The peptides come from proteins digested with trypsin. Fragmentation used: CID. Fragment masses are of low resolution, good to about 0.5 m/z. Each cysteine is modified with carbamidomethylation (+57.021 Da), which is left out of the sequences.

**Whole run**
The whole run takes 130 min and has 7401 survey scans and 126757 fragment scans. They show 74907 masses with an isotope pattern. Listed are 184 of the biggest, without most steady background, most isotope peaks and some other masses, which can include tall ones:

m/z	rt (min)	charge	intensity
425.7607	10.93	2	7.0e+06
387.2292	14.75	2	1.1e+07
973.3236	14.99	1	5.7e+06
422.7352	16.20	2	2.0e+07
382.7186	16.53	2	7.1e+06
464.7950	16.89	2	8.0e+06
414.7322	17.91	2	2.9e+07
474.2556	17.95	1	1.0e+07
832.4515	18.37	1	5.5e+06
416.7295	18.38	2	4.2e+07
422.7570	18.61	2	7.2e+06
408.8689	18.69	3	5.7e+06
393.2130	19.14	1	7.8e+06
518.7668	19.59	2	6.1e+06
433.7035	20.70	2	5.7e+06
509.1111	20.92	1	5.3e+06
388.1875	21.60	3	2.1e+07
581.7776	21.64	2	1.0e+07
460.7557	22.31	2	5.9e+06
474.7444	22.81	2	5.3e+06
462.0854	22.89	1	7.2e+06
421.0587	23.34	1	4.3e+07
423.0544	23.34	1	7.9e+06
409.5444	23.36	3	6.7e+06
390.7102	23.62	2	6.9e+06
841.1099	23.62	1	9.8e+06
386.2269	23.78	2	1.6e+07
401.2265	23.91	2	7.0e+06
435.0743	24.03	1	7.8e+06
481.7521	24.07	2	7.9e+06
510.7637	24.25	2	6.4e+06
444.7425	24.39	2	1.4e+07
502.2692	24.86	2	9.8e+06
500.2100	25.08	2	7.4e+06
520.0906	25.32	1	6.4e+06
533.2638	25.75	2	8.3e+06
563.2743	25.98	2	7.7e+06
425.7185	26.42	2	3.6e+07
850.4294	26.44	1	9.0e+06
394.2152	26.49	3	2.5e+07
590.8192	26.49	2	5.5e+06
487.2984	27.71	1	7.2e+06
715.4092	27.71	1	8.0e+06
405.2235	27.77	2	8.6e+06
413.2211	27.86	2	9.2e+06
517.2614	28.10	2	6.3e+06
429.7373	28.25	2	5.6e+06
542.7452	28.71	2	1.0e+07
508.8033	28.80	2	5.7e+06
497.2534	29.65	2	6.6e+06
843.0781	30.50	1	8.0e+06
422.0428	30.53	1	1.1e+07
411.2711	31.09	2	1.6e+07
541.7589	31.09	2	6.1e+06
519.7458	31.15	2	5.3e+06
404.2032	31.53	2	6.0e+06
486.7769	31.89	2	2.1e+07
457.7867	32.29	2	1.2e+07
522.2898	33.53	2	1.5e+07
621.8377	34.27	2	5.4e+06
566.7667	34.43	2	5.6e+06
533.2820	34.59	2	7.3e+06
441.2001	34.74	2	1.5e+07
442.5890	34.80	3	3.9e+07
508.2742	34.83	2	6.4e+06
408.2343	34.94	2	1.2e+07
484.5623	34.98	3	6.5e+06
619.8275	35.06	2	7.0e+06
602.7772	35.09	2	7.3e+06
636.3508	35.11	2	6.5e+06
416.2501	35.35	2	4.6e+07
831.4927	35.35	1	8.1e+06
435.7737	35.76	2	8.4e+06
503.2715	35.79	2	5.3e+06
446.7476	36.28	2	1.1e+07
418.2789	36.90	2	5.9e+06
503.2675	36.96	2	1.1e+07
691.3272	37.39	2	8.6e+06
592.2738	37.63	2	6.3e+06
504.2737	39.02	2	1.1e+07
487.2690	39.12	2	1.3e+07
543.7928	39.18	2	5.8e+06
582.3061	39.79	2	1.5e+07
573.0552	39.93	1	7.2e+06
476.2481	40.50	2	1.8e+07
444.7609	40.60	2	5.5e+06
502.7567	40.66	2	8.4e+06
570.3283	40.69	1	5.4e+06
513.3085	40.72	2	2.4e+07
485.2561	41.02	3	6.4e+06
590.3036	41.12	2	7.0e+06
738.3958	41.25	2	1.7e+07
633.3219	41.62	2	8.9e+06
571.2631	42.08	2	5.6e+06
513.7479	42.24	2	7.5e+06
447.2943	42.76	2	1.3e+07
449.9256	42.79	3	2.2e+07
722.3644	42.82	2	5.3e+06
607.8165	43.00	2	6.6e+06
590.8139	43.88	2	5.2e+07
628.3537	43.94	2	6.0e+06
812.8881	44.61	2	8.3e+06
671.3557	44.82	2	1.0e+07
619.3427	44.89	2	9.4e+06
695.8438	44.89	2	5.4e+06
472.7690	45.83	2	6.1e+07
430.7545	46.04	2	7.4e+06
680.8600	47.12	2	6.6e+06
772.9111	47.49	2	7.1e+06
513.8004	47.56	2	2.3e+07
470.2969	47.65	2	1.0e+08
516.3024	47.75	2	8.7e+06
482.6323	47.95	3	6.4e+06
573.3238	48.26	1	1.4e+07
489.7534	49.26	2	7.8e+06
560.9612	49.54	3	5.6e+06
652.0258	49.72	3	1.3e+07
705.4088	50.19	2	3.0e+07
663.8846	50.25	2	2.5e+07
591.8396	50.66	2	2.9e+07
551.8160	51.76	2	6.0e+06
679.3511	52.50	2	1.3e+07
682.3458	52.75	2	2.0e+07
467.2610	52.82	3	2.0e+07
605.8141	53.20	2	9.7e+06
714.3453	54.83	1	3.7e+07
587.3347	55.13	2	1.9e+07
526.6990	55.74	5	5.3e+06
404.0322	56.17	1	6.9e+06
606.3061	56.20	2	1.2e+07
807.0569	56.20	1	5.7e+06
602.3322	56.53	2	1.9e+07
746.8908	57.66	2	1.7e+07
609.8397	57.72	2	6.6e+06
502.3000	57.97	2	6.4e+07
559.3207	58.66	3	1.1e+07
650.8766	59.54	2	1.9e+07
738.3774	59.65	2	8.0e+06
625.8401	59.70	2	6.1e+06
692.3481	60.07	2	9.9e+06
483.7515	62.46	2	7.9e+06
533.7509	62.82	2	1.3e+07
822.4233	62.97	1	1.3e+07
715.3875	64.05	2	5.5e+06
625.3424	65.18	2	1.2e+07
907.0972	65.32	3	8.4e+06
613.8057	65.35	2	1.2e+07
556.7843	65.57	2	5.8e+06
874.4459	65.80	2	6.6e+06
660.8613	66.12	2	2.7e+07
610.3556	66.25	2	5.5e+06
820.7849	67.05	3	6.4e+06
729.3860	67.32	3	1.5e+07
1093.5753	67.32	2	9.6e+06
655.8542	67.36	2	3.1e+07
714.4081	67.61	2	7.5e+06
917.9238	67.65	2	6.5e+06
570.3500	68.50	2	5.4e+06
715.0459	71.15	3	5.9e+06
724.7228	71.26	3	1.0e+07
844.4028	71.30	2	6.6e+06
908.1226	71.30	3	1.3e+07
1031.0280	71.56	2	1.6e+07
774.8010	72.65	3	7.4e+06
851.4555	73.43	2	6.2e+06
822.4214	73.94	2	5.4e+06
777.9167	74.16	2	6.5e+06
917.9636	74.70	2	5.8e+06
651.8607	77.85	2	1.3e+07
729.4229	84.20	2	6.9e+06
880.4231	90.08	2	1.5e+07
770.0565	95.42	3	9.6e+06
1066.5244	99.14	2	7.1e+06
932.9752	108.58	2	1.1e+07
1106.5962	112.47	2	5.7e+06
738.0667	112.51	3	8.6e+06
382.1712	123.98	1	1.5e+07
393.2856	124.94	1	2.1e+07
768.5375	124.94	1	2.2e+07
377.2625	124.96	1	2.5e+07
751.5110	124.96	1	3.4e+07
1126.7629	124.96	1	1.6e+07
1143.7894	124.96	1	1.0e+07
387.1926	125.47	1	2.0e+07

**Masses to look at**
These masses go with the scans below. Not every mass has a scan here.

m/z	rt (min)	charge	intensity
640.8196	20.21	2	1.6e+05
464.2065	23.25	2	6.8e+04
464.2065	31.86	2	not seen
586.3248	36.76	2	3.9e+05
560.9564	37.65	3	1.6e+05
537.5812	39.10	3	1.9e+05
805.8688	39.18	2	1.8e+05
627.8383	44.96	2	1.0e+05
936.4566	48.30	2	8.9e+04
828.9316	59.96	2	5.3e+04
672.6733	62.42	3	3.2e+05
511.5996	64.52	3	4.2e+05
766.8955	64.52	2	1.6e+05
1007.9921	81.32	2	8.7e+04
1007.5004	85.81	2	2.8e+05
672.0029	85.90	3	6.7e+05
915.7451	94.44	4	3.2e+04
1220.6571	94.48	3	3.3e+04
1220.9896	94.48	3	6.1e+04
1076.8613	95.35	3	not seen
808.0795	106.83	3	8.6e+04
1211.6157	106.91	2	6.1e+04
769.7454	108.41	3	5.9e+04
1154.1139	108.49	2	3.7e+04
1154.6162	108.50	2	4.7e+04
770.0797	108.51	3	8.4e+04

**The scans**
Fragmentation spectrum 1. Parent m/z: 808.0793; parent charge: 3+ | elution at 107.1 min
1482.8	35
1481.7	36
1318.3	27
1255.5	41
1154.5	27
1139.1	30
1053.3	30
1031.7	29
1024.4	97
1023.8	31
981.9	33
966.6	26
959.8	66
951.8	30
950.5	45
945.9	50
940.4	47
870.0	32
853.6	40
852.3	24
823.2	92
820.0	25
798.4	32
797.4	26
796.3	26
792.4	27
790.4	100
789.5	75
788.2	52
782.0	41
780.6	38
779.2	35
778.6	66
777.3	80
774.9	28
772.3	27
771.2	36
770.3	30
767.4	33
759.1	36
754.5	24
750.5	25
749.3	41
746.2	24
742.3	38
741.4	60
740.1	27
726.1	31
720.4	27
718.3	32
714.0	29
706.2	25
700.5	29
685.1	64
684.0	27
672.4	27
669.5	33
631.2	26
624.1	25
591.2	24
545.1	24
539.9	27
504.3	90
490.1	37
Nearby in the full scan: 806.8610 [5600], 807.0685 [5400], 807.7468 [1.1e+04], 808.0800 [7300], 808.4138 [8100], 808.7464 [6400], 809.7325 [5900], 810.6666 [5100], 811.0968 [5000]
Call: DPDPVVFLENELLYGESFPIK at M+1
Confidence: 0.90
Competing matches: -
Fragment ions:
- 504.3: y4
- 591.2: y5
- 720.4: y6
- 777.3: y7
- 940.4: y8
- 770.3: b7
- 1255.5: b11
- 685.1: b12 2+
- 1481.7: b13
- 741.4: b13 2+
- 823.2: b14 2+
- 959.8: b17 2+
- 950.5: b17-H2O 2+
- 1482.8: b13 isotope

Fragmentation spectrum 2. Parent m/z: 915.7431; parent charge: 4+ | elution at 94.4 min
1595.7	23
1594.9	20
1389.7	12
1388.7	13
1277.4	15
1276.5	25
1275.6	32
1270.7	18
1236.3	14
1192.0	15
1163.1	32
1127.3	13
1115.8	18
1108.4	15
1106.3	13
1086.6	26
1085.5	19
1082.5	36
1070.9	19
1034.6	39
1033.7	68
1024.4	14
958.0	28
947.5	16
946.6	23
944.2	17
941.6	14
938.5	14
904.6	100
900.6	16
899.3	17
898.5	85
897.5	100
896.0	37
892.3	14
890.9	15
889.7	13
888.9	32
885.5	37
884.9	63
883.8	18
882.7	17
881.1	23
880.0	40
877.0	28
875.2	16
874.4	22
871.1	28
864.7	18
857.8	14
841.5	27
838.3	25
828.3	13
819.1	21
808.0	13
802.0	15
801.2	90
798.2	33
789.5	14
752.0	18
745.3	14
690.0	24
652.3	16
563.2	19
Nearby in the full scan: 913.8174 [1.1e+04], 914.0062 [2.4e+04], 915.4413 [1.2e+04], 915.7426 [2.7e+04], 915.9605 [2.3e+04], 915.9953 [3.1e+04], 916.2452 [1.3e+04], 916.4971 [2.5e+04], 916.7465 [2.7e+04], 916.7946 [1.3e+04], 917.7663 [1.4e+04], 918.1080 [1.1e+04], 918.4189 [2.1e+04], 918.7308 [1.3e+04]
Call: SSPAPVLPFPPPMYLPVTPAPPPPSPAIQEVEAIR
Confidence: 0.60
Competing matches: -
Fragment ions:
- 801.2: y15 2+
- 884.9: y17 2+
- 1033.7: y20 2+
- 652.3: b7
- 1594.9: b15
- 896.0: b17 2+
- 946.6: b18 2+
- 1388.7: y13-H2O
- 1389.7: y13-H2O isotope
- 1595.7: b15 isotope

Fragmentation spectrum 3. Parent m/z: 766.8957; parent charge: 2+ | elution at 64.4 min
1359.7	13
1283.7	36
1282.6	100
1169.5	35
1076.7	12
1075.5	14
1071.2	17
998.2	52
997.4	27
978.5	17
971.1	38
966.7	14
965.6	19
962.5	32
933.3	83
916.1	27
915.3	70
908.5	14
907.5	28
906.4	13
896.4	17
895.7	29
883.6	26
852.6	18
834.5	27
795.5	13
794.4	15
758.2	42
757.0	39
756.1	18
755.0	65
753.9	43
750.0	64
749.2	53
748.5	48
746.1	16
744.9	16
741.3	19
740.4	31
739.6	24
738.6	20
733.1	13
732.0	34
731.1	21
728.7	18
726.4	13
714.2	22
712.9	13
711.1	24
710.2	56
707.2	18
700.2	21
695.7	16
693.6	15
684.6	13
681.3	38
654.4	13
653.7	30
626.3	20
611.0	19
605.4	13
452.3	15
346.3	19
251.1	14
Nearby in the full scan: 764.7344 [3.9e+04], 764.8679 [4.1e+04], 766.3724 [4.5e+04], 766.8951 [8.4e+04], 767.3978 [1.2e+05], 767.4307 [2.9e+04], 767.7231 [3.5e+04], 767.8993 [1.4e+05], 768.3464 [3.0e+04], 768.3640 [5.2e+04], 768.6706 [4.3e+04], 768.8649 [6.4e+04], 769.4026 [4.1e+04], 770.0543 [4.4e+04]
Call: HIIFDILYNNDR
Confidence: 0.90
Competing matches: -
Fragment ions:
- 681.3: y5
- 794.4: y6
- 907.5: y7
- 1169.5: y9
- 1282.6: y10
- 251.1: b2
- 626.3: b5
- 739.6: b6
- 852.6: b7
- 346.3: b3-H2O
- 834.5: b7-H2O
- 758.2: p-H2O 2+
- 908.5: y7 isotope
- 1283.7: y10 isotope

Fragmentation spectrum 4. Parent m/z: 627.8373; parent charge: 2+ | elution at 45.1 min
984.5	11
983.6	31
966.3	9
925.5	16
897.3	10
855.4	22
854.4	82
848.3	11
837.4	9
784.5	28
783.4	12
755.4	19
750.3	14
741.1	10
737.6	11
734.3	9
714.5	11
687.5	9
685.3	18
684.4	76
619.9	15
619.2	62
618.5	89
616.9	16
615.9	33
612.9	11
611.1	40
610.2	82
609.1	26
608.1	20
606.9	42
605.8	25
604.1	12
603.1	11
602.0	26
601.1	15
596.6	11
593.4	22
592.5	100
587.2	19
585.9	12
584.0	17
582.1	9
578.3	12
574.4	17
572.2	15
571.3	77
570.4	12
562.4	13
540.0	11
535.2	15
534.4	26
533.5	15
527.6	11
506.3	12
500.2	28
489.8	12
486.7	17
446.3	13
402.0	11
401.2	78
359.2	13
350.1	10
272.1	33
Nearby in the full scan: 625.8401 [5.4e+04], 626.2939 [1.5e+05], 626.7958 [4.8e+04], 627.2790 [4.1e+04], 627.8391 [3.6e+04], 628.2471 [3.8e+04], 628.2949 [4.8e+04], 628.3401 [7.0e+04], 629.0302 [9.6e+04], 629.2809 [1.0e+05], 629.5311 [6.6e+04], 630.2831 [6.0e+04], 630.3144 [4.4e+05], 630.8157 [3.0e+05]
Call: AEEQLLAVEPR
Confidence: 0.99
Competing matches: -
Fragment ions:
- 272.1: y2
- 401.2: y3
- 500.2: y4
- 571.3: y5
- 684.4: y6
- 925.5: y8
- 592.5: y10 2+
- 755.4: b7
- 854.4: b8
- 983.6: b9
- 618.5: p-H2O 2+
- 402.0: y3 isotope
- 572.2: y5 isotope
- 685.3: y6 isotope
- 855.4: b8 isotope
- 984.5: b9 isotope

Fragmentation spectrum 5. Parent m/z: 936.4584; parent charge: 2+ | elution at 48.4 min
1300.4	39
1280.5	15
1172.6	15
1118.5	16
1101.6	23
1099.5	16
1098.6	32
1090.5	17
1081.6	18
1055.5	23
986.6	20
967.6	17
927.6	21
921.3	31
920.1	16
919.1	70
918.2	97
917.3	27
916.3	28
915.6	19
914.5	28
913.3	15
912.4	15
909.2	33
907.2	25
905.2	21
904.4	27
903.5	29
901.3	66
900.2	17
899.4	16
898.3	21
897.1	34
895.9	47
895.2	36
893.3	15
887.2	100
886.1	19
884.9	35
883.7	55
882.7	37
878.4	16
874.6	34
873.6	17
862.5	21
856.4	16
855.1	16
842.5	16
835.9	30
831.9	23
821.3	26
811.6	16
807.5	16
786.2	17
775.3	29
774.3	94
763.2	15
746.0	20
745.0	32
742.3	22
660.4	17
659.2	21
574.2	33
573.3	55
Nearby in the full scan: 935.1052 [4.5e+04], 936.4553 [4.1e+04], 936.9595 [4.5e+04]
Call: AQALDSNADVIN(deam)GQIDAR
Confidence: 0.70
Competing matches: -
Fragment ions:
- 659.2: y6
- 774.3: y7
- 887.2: y8
- 986.6: y9
- 1101.6: y10
- 1172.6: y11
- 745.0: y14 2+
- 1098.6: b11
- 927.6: p-H2O 2+
- 775.3: y7 isotope
- 1099.5: b11 isotope

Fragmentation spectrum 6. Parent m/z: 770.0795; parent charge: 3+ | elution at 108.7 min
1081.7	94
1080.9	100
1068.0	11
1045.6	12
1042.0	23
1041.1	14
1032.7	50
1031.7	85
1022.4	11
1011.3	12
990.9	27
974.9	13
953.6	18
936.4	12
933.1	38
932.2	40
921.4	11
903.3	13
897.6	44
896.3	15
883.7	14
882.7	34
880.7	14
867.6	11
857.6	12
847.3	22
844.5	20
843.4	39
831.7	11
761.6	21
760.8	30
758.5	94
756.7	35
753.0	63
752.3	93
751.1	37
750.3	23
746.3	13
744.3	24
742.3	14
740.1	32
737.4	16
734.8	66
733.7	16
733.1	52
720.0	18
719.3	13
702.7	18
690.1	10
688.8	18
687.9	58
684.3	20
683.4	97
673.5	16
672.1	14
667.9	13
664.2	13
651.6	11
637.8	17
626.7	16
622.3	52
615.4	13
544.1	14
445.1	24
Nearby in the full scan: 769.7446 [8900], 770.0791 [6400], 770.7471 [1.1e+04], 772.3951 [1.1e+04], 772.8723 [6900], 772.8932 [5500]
Call: LITTDDNFFANLVVEAVQAVK at M+1
Confidence: 0.90
Competing matches: -
Fragment ions:
- 445.1: y4
- 615.4: y6
- 744.3: y7
- 843.4: y8
- 1041.1: y19 2+
- 626.7: b11 2+
- 683.4: b12 2+
- 733.1: b13 2+
- 932.2: b17 2+
- 1031.7: b19 2+
- 1080.9: b20 2+
- 903.3: b8-NH3
- 544.1: b5 or y5
- 882.7: y16 2+ or b16 2+
- 844.5: y8 isotope

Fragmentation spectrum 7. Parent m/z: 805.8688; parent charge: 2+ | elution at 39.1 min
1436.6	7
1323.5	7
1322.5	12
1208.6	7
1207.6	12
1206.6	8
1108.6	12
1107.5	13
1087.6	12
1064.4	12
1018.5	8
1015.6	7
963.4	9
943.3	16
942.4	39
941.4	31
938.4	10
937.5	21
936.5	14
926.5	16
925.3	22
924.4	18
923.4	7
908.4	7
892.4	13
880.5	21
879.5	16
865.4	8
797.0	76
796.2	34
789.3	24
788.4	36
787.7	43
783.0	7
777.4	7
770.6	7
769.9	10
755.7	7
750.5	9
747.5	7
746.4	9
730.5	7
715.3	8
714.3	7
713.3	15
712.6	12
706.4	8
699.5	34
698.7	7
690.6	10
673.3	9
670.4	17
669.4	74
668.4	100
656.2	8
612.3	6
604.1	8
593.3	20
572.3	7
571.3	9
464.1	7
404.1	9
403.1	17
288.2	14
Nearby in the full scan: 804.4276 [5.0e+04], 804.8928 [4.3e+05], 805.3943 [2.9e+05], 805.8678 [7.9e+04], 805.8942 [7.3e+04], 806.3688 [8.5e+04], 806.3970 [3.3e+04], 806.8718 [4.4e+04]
Call: SVTTSATADAIEECR
Confidence: 0.90
Competing matches: -
Fragment ions:
- 464.1: y3
- 593.3: y4
- 706.4: y5
- 777.4: y6
- 892.4: y7
- 963.4: y8
- 1064.4: y9
- 288.2: b3
- 1018.5: b11
- 1436.6: b14
- 797.0: p-H2O 2+

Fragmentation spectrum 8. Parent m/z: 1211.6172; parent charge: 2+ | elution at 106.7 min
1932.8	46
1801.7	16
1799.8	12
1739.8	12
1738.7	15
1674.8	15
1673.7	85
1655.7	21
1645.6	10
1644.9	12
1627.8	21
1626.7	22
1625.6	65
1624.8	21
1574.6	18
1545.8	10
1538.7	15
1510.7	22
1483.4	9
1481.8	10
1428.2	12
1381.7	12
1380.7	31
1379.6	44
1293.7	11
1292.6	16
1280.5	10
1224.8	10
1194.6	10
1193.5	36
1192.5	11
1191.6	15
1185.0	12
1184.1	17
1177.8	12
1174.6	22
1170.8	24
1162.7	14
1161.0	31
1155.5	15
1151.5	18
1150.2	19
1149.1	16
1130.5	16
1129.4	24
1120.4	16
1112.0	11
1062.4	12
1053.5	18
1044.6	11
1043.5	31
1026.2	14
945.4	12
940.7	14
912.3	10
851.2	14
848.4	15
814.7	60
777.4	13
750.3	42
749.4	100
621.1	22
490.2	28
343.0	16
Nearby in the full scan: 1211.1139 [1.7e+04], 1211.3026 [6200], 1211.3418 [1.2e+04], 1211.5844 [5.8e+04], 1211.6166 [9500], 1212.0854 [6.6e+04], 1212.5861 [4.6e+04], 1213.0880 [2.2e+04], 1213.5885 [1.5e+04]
Call: DPDPVVFLENELLYGESFPIK at M+1
Confidence: 0.40
Competing matches: -
Fragment ions:
- 777.4: y7
- 1053.5: y9
- 1538.7: y13
- 1481.8: b13
- 1644.9: b14
- 940.7: y8 or y16-H2O 2+

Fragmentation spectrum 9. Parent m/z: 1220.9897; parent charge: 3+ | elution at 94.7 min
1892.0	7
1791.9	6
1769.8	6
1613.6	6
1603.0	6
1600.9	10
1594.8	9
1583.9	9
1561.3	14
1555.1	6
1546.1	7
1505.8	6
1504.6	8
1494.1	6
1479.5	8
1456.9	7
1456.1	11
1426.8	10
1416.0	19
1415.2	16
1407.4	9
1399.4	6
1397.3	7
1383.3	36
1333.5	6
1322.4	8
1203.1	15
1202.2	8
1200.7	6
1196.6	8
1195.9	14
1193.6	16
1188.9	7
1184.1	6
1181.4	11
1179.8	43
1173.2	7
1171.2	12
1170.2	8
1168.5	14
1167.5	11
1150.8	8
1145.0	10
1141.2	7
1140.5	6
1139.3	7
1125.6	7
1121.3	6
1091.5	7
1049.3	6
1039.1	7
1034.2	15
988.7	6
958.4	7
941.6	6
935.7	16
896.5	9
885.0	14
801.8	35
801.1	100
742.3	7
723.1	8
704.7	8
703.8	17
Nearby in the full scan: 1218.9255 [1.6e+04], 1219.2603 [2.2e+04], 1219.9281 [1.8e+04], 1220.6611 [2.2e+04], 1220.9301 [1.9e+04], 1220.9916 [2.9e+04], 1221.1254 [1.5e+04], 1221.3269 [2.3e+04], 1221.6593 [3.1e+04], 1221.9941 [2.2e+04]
Call: SSPAPVLPFPPPMYLPVTPAPPPPSPAIQEVEAIR at M+1
Confidence: 0.90
Competing matches: -
Fragment ions:
- 1125.6: y10
- 703.8: y13 2+
- 1600.9: y15
- 801.1: y15 2+
- 885.0: y17 2+
- 935.7: y18 2+
- 1456.1: y27 2+
- 1504.6: y28 2+
- 1561.3: y29 2+
- 896.5: b9
- 1594.8: b15
- 1892.0: b18
- 1583.9: y15-NH3

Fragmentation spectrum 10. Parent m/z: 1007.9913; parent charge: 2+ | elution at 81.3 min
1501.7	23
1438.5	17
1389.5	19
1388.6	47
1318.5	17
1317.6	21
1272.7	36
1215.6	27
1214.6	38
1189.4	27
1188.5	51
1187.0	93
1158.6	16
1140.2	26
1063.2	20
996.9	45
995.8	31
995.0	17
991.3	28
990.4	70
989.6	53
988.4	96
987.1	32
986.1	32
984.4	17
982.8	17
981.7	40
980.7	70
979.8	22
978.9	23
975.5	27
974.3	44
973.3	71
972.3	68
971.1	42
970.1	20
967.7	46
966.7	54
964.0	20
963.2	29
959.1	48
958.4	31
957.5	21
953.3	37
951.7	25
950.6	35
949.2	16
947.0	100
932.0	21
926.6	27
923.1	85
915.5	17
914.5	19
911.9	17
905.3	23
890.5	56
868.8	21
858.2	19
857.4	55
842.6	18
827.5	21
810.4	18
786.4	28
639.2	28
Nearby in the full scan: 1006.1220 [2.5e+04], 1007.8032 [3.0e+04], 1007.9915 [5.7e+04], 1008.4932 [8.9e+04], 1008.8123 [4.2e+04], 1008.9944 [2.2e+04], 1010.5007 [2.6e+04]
Call: VAIN(deam)DIAESIMAFNTNYK
Confidence: 0.95
Competing matches: -
Fragment ions:
- 639.2: y5
- 786.4: y6
- 857.4: y7
- 988.4: y8
- 1188.5: y10
- 1317.6: y11
- 1388.6: y12
- 1501.7: y13
- 923.1: y16 2+
- 958.4: y17 2+
- 827.5: b8
- 914.5: b9
- 1158.6: b11
- 810.4: b8-NH3
- 858.2: y7 isotope
- 989.6: y8 isotope
- 1189.4: y10 isotope
- 1318.5: y11 isotope
- 1389.5: y12 isotope

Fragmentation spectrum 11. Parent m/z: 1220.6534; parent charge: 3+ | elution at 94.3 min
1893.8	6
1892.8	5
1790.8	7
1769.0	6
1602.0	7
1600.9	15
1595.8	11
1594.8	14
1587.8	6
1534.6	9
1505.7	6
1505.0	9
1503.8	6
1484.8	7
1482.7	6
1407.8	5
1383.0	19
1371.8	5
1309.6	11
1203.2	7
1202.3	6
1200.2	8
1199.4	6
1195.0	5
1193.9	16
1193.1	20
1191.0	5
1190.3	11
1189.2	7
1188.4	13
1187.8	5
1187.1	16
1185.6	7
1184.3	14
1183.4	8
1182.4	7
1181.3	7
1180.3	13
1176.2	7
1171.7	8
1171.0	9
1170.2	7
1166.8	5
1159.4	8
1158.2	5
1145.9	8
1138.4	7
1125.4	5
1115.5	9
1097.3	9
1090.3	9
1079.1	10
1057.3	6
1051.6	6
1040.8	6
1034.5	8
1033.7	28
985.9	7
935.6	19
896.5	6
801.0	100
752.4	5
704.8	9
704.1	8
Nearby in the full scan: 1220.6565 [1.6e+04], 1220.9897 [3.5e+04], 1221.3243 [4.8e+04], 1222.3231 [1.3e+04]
Call: SSPAPVLPFPPPMYLPVTPAPPPPSPAIQEVEAIR
Confidence: 0.90
Competing matches: -
Fragment ions:
- 1125.4: y10
- 1309.6: y12
- 704.1: y13 2+
- 1503.8: y14
- 752.4: y14 2+
- 1600.9: y15
- 801.0: y15 2+
- 1769.0: y17
- 935.6: y18 2+
- 1033.7: y20 2+
- 1090.3: y21 2+
- 1171.7: y22 2+
- 1383.0: y26 2+
- 1505.0: y28 2+
- 896.5: b9
- 1594.8: b15
- 1790.8: b17
- 1079.1: b21 2+
- 1176.2: b23 2+
- 985.9: b19-H2O 2+
- 1595.8: b15 isotope
- 1602.0: y15 isotope

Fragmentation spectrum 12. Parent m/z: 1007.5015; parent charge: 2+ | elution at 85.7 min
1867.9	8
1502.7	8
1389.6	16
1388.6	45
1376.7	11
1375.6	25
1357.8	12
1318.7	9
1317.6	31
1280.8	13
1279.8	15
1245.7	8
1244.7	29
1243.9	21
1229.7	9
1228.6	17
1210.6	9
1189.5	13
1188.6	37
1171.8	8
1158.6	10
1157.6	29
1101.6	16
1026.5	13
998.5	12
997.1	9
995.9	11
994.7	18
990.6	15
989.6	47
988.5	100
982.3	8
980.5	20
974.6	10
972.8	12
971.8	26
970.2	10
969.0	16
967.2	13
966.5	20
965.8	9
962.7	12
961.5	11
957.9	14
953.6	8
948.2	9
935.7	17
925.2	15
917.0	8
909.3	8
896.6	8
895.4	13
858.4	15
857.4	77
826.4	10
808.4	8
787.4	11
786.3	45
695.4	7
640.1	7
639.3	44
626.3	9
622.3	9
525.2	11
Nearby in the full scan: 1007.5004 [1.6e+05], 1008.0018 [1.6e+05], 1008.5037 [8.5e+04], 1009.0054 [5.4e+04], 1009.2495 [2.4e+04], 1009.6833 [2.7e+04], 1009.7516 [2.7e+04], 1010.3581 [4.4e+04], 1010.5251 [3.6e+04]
Compared with scan 10, this peptide measures about 0.98 Da lighter. Recurring here: scan 10's y5, y6, y7, y8, y10, y11, y12 and y17 2+.
Call: VAINDIAESIMAFNTNYK
Confidence: 0.99
Competing matches: -
Fragment ions:
- 525.2: y4
- 639.3: y5
- 786.3: y6
- 857.4: y7
- 988.5: y8
- 1101.6: y9
- 1188.6: y10
- 1317.6: y11
- 1388.6: y12
- 957.9: y17 2+
- 626.3: b6
- 826.4: b8
- 1026.5: b10
- 1157.6: b11
- 1228.6: b12
- 1375.6: b13
- 1867.9: b17
- 622.3: y5-NH3
- 808.4: b8-H2O
- 895.4: b9-H2O
- 1210.6: b12-H2O
- 1357.8: b13-H2O
- 998.5: p-H2O 2+
- 640.1: y5 isotope
- 787.4: y6 isotope
- 858.4: y7 isotope
- 896.6: b9-H2O isotope
- 989.6: y8 isotope
- 1158.6: b11 isotope
- 1189.5: y10 isotope
- 1229.7: b12 isotope
- 1318.7: y11 isotope
- 1376.7: b13 isotope
- 1389.6: y12 isotope

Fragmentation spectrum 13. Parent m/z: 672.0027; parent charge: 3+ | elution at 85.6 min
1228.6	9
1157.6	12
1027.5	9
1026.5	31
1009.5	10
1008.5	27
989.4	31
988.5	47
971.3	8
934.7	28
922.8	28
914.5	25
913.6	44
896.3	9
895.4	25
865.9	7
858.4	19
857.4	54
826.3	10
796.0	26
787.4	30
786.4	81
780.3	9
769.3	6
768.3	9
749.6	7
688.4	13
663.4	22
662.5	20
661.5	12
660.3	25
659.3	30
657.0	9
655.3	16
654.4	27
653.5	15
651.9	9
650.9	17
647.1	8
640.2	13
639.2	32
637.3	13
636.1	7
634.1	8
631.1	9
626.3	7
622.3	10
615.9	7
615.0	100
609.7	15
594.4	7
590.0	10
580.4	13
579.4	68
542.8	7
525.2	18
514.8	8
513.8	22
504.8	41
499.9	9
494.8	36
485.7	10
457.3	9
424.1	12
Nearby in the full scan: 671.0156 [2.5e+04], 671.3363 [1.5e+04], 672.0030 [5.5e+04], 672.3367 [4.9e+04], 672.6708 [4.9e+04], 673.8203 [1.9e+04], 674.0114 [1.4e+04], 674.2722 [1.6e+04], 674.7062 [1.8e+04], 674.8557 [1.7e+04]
Same neutral mass as scan 12, at another charge and at about the same time. The peaks in common include that scan's b10, b11, b12, y4, y5, y6, y7 and y8.
Call: VAINDIAESIMAFNTNYK
Confidence: 0.99
Competing matches: -
Fragment ions:
- 424.1: y3
- 525.2: y4
- 639.2: y5
- 786.4: y6
- 857.4: y7
- 988.5: y8
- 494.8: y8 2+
- 659.3: y11 2+
- 865.9: y15 2+
- 922.8: y16 2+
- 626.3: b6
- 826.3: b8
- 913.6: b9
- 457.3: b9 2+
- 1026.5: b10
- 513.8: b10 2+
- 1157.6: b11
- 579.4: b11 2+
- 1228.6: b12
- 615.0: b12 2+
- 688.4: b13 2+
- 796.0: b15 2+
- 934.7: b17 2+
- 622.3: y5-NH3
- 768.3: y6-H2O
- 971.3: y8-NH3
- 504.8: b10-H2O 2+
- 640.2: y5 isotope
- 787.4: y6 isotope
- 858.4: y7 isotope
- 914.5: b9 isotope
- 989.4: y8 isotope
- 1027.5: b10 isotope

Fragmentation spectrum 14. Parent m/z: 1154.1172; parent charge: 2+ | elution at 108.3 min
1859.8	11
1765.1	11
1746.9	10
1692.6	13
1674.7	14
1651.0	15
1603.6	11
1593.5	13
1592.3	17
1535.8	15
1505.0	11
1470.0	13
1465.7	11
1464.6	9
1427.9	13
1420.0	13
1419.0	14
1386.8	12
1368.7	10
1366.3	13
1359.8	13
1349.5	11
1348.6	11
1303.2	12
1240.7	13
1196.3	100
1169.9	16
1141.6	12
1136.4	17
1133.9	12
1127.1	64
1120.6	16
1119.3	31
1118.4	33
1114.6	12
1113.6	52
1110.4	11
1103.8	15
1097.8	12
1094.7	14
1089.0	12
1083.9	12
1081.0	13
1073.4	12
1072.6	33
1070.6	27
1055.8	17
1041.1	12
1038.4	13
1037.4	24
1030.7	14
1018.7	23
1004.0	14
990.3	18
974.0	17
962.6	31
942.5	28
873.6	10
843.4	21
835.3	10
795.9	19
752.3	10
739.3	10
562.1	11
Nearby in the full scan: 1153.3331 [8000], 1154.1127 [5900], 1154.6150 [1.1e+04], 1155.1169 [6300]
Call: LITTDDNFFANLVVEAVQAVK
Confidence: 0.90
Competing matches: -
Fragment ions:
- 843.4: y8
- 942.5: y9
- 1055.8: y10
- 1169.9: y11
- 1240.7: y12
- 1041.1: y19 2+
- 1097.8: y20 2+
- 1464.6: b13
- 1120.6: b10-H2O
- 1348.6: b12-NH3
- 1674.7: b15-H2O
- 1746.9: b16-NH3 or y16-NH3
- 1349.5: b12-NH3 isotope

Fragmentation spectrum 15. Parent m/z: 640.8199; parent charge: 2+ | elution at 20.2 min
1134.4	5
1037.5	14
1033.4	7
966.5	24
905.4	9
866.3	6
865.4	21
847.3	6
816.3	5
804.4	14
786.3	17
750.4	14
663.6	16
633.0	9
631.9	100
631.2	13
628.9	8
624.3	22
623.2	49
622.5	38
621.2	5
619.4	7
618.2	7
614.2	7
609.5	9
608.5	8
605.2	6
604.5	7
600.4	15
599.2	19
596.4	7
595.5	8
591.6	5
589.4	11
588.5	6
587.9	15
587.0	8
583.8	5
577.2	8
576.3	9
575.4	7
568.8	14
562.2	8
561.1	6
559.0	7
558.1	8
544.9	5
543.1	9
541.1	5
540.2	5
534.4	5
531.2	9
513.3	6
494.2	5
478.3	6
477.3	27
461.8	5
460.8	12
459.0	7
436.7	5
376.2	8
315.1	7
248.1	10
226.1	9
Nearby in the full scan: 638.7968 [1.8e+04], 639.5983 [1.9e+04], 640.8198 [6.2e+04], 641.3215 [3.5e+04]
Call: GSVATDSSVTQTK
Confidence: 0.99
Competing matches: -
Fragment ions:
- 248.1: y2
- 376.2: y3
- 477.3: y4
- 576.3: y5
- 750.4: y7
- 865.4: y8
- 966.5: y9
- 1037.5: y10
- 568.8: y11 2+
- 315.1: b4
- 531.2: b6
- 618.2: b7
- 804.4: b9
- 905.4: b10
- 1033.4: b11
- 1134.4: b12
- 847.3: y8-H2O
- 226.1: b3-H2O
- 513.3: b6-H2O
- 786.3: b9-H2O
- 631.9: p-H2O 2+
- 478.3: y4 isotope
- 866.3: y8 isotope

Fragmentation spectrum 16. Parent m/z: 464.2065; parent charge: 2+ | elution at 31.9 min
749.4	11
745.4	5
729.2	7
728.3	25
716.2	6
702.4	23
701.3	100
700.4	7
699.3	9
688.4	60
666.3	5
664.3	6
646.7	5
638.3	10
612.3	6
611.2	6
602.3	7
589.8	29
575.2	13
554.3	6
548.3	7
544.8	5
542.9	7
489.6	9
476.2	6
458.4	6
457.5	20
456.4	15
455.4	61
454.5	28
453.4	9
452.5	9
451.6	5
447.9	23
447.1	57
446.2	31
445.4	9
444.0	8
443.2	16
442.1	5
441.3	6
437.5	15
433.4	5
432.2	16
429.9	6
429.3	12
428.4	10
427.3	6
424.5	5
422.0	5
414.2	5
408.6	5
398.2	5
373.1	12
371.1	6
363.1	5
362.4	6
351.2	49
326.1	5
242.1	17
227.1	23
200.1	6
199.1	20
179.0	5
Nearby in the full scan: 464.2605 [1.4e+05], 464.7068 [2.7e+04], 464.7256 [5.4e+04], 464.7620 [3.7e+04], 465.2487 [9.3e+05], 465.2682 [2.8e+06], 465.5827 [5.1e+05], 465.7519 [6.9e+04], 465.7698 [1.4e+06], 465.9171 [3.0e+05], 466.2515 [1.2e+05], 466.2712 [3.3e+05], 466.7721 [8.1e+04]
Call: KAPTGFM(ox)C
Confidence: 0.90
Competing matches: -
Fragment ions:
- 179.0: y1
- 326.1: y2
- 728.3: y6
- 398.2: b4
- 602.3: b6
- 749.4: b7
- 729.2: y6 isotope

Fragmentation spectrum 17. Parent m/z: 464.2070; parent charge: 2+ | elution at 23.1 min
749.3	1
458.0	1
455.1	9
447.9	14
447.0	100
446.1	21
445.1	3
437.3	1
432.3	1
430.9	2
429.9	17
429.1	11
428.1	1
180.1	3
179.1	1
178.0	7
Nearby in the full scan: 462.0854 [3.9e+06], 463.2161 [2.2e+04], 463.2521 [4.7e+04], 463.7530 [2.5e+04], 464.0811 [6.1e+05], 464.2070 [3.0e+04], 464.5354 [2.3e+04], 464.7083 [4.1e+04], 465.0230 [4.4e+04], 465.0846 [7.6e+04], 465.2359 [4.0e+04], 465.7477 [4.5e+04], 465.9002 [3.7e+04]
Call: KAPTGFM(ox)C
Confidence: 0.90
Competing matches: -
Fragment ions:
- 749.3: b7
- 437.3: b5-H2O

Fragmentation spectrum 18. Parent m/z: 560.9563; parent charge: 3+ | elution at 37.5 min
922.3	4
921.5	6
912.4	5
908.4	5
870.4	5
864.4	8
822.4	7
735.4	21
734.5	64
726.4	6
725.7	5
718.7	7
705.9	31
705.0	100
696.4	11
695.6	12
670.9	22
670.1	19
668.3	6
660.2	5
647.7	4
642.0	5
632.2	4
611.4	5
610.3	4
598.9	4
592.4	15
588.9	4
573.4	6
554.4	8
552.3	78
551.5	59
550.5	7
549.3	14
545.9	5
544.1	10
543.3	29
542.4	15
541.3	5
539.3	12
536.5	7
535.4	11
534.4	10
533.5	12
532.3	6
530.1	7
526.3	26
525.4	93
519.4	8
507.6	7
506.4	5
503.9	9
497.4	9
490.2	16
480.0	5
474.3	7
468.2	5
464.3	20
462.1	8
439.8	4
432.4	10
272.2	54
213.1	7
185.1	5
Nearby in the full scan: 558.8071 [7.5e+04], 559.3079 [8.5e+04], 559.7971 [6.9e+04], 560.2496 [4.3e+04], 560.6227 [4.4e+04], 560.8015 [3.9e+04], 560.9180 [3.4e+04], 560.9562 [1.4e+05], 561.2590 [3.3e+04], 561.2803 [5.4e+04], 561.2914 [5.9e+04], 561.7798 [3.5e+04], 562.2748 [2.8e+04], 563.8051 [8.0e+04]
Call: IVQGVLMEAHQSDPR at M+1
Confidence: 0.99
Competing matches: -
Fragment ions:
- 272.2: y2
- 474.3: y4
- 642.0: y11 2+
- 670.1: y12 2+
- 734.5: y13 2+
- 490.2: y13 3+
- 213.1: b2
- 497.4: b5
- 610.3: b6
- 870.4: b8
- 705.0: b13 2+
- 592.4: y10 2+ or b6-H2O

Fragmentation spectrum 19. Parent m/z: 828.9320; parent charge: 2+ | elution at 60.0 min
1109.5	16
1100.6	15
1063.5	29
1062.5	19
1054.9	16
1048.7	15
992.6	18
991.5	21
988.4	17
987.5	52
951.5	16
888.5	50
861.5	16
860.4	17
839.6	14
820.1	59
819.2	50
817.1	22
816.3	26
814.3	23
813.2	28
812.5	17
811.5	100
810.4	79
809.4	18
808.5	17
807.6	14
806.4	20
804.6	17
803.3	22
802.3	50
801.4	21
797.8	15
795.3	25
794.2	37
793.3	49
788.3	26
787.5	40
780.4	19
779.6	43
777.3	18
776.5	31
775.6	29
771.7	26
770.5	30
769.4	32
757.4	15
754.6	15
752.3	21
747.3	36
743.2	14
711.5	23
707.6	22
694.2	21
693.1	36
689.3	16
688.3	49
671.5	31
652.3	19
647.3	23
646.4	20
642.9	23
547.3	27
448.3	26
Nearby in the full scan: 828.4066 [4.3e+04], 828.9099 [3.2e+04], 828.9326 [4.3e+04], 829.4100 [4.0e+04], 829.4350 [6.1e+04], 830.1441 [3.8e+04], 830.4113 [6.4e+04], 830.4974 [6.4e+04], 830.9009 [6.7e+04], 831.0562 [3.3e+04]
Call: (ac)-GSEGPSIVTVHVTGFK
Confidence: 0.99
Competing matches: -
Fragment ions:
- 688.3: y6
- 787.5: y7
- 888.5: y8
- 987.5: y9
- 1100.6: y10
- 642.9: y12 2+
- 671.5: y13 2+
- 779.6: y15 2+
- 769.4: b8
- 652.3: b7-H2O
- 951.5: b10-H2O
- 820.1: p-H2O 2+
- 689.3: y6 isotope
- 988.4: y9 isotope

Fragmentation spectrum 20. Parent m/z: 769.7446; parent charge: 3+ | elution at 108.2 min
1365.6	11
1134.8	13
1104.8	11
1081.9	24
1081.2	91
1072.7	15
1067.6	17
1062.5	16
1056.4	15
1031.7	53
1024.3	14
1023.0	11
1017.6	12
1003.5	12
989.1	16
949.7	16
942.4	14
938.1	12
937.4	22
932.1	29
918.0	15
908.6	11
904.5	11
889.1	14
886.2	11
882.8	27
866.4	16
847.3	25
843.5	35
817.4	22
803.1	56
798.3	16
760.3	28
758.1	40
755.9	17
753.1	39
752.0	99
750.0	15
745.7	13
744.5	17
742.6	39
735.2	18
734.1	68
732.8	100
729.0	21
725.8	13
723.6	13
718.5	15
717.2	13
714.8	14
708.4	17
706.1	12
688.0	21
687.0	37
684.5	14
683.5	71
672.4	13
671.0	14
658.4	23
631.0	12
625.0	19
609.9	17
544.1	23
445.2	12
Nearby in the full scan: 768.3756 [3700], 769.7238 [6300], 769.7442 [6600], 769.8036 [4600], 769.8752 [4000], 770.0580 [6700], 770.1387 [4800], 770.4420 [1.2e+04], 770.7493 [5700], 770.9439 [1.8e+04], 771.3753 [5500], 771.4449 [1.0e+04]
Call: LITTDDNFFANLVVEAVQAVK
Confidence: 0.90
Competing matches: -
Fragment ions:
- 445.2: y4
- 843.5: y8
- 942.4: y9
- 1365.6: b12
- 683.5: b12 2+
- 732.8: b13 2+
- 932.1: b17 2+
- 1031.7: b19 2+
- 1081.2: b20 2+
- 544.1: y5 or b5
- 882.8: y16 2+ or b16 2+

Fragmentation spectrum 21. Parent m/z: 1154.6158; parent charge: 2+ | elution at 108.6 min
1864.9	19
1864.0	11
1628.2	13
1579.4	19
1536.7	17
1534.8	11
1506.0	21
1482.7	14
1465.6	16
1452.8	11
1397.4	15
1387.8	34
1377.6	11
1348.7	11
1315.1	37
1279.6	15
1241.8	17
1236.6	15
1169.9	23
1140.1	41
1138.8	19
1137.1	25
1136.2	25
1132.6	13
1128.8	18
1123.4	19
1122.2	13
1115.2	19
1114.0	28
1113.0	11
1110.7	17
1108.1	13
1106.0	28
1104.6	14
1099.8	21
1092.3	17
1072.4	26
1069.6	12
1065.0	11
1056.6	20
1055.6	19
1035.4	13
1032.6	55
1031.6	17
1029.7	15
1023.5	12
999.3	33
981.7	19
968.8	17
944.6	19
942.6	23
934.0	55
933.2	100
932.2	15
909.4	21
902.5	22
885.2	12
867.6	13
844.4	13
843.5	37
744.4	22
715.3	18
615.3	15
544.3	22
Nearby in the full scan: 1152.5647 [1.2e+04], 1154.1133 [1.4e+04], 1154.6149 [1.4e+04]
Call: LITTDDNFFANLVVEAVQAVK at M+1
Confidence: 0.90
Competing matches: -
Fragment ions:
- 615.3: y6
- 744.4: y7
- 843.5: y8
- 942.6: y9
- 1055.6: y10
- 1387.8: y13
- 1534.8: y14
- 902.5: b8-H2O
- 1348.7: b12-NH3
- 544.3: b5 or y5
- 844.4: y8 isotope

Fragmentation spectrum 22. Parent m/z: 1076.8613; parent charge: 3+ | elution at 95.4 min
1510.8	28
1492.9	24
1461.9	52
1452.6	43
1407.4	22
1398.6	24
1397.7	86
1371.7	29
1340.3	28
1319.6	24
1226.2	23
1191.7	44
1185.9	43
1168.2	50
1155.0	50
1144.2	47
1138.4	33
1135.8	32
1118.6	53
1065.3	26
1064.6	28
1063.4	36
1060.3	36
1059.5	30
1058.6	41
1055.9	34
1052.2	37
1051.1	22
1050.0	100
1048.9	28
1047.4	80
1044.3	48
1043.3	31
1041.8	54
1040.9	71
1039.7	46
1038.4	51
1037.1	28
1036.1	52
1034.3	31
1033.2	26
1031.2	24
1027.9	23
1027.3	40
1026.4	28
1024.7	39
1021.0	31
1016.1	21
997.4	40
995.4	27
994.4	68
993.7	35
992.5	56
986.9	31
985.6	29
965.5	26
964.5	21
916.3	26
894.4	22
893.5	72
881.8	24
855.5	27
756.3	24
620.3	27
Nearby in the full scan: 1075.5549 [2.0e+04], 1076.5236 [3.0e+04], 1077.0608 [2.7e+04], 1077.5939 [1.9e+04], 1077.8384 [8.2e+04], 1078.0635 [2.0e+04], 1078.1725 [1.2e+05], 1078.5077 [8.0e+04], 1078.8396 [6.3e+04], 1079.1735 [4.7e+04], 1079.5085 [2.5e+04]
Call: IGVPANEQCCPLLGGLADLDAAVCLCTAIR at M+1
Confidence: 0.60
Competing matches: -
Fragment ions:
- 620.3: y5
- 893.5: y7
- 992.5: y8
- 1063.4: y9
- 1050.0: y20 2+
- 1452.6: b13
- 1047.4: b20 2+
- 1118.6: b22 2+
- 1168.2: b23 2+
- 1461.9: b28-H2O 2+
- 894.4: y7 isotope
- 993.7: y8 isotope
- 1064.6: y9 isotope

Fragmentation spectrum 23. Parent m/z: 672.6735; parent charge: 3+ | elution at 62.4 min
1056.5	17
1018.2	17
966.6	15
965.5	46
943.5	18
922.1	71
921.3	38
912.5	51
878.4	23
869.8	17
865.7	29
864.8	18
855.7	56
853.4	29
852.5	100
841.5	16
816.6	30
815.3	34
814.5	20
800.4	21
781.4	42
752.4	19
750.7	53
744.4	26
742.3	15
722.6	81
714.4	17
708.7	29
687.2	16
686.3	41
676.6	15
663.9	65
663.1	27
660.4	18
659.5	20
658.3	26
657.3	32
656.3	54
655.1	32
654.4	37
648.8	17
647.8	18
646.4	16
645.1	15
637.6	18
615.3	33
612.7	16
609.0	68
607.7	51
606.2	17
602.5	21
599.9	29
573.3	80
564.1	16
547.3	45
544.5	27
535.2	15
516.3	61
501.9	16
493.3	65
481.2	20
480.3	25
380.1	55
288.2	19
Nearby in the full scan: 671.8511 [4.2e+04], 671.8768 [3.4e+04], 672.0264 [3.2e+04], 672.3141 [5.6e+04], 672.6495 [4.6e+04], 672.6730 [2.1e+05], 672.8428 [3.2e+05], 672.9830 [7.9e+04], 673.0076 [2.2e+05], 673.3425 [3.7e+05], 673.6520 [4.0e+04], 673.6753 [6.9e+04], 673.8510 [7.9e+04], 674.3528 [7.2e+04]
Call: CKPDTIVDSAENLGEVLR
Confidence: 0.99
Competing matches: -
Fragment ions:
- 288.2: y2
- 516.3: y4
- 573.3: y5
- 686.3: y6
- 800.4: y7
- 814.5: b7
- 609.0: b11 2+
- 722.6: b13 2+
- 750.7: b14 2+
- 815.3: b15 2+
- 921.3: b17 2+
- 599.9: b11-H2O 2+
- 535.2: b10-H2O 2+ or y10-H2O 2+
- 544.5: y10 2+ or b10 2+
- 864.8: b16 2+ or y16 2+
- 687.2: y6 isotope

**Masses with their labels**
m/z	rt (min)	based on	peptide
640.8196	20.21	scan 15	GSVATDSSVTQTK
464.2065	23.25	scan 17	KAPTGFM(ox)C
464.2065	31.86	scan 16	KAPTGFM(ox)C
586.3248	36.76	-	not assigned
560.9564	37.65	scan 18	IVQGVLMEAHQSDPR at M+1
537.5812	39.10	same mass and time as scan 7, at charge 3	SVTTSATADAIEECR
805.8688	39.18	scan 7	SVTTSATADAIEECR
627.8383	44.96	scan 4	AEEQLLAVEPR
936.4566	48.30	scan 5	AQALDSNADVIN(deam)GQIDAR (uncertain)
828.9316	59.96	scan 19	(ac)-GSEGPSIVTVHVTGFK
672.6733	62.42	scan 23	CKPDTIVDSAENLGEVLR
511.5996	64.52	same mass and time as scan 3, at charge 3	HIIFDILYNNDR
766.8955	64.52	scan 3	HIIFDILYNNDR
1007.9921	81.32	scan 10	VAIN(deam)DIAESIMAFNTNYK
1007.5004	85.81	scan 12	VAINDIAESIMAFNTNYK
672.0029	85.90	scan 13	VAINDIAESIMAFNTNYK
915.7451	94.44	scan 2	SSPAPVLPFPPPMYLPVTPAPPPPSPAIQEVEAIR (uncertain)
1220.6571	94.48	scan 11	SSPAPVLPFPPPMYLPVTPAPPPPSPAIQEVEAIR
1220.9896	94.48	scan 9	SSPAPVLPFPPPMYLPVTPAPPPPSPAIQEVEAIR at M+1
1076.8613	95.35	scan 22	IGVPANEQCCPLLGGLADLDAAVCLCTAIR at M+1 (uncertain)
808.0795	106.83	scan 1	DPDPVVFLENELLYGESFPIK at M+1
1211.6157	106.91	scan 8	DPDPVVFLENELLYGESFPIK at M+1 (only a guess)
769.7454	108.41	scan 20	LITTDDNFFANLVVEAVQAVK
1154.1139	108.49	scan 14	LITTDDNFFANLVVEAVQAVK
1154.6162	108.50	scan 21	LITTDDNFFANLVVEAVQAVK at M+1
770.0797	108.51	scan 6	LITTDDNFFANLVVEAVQAVK at M+1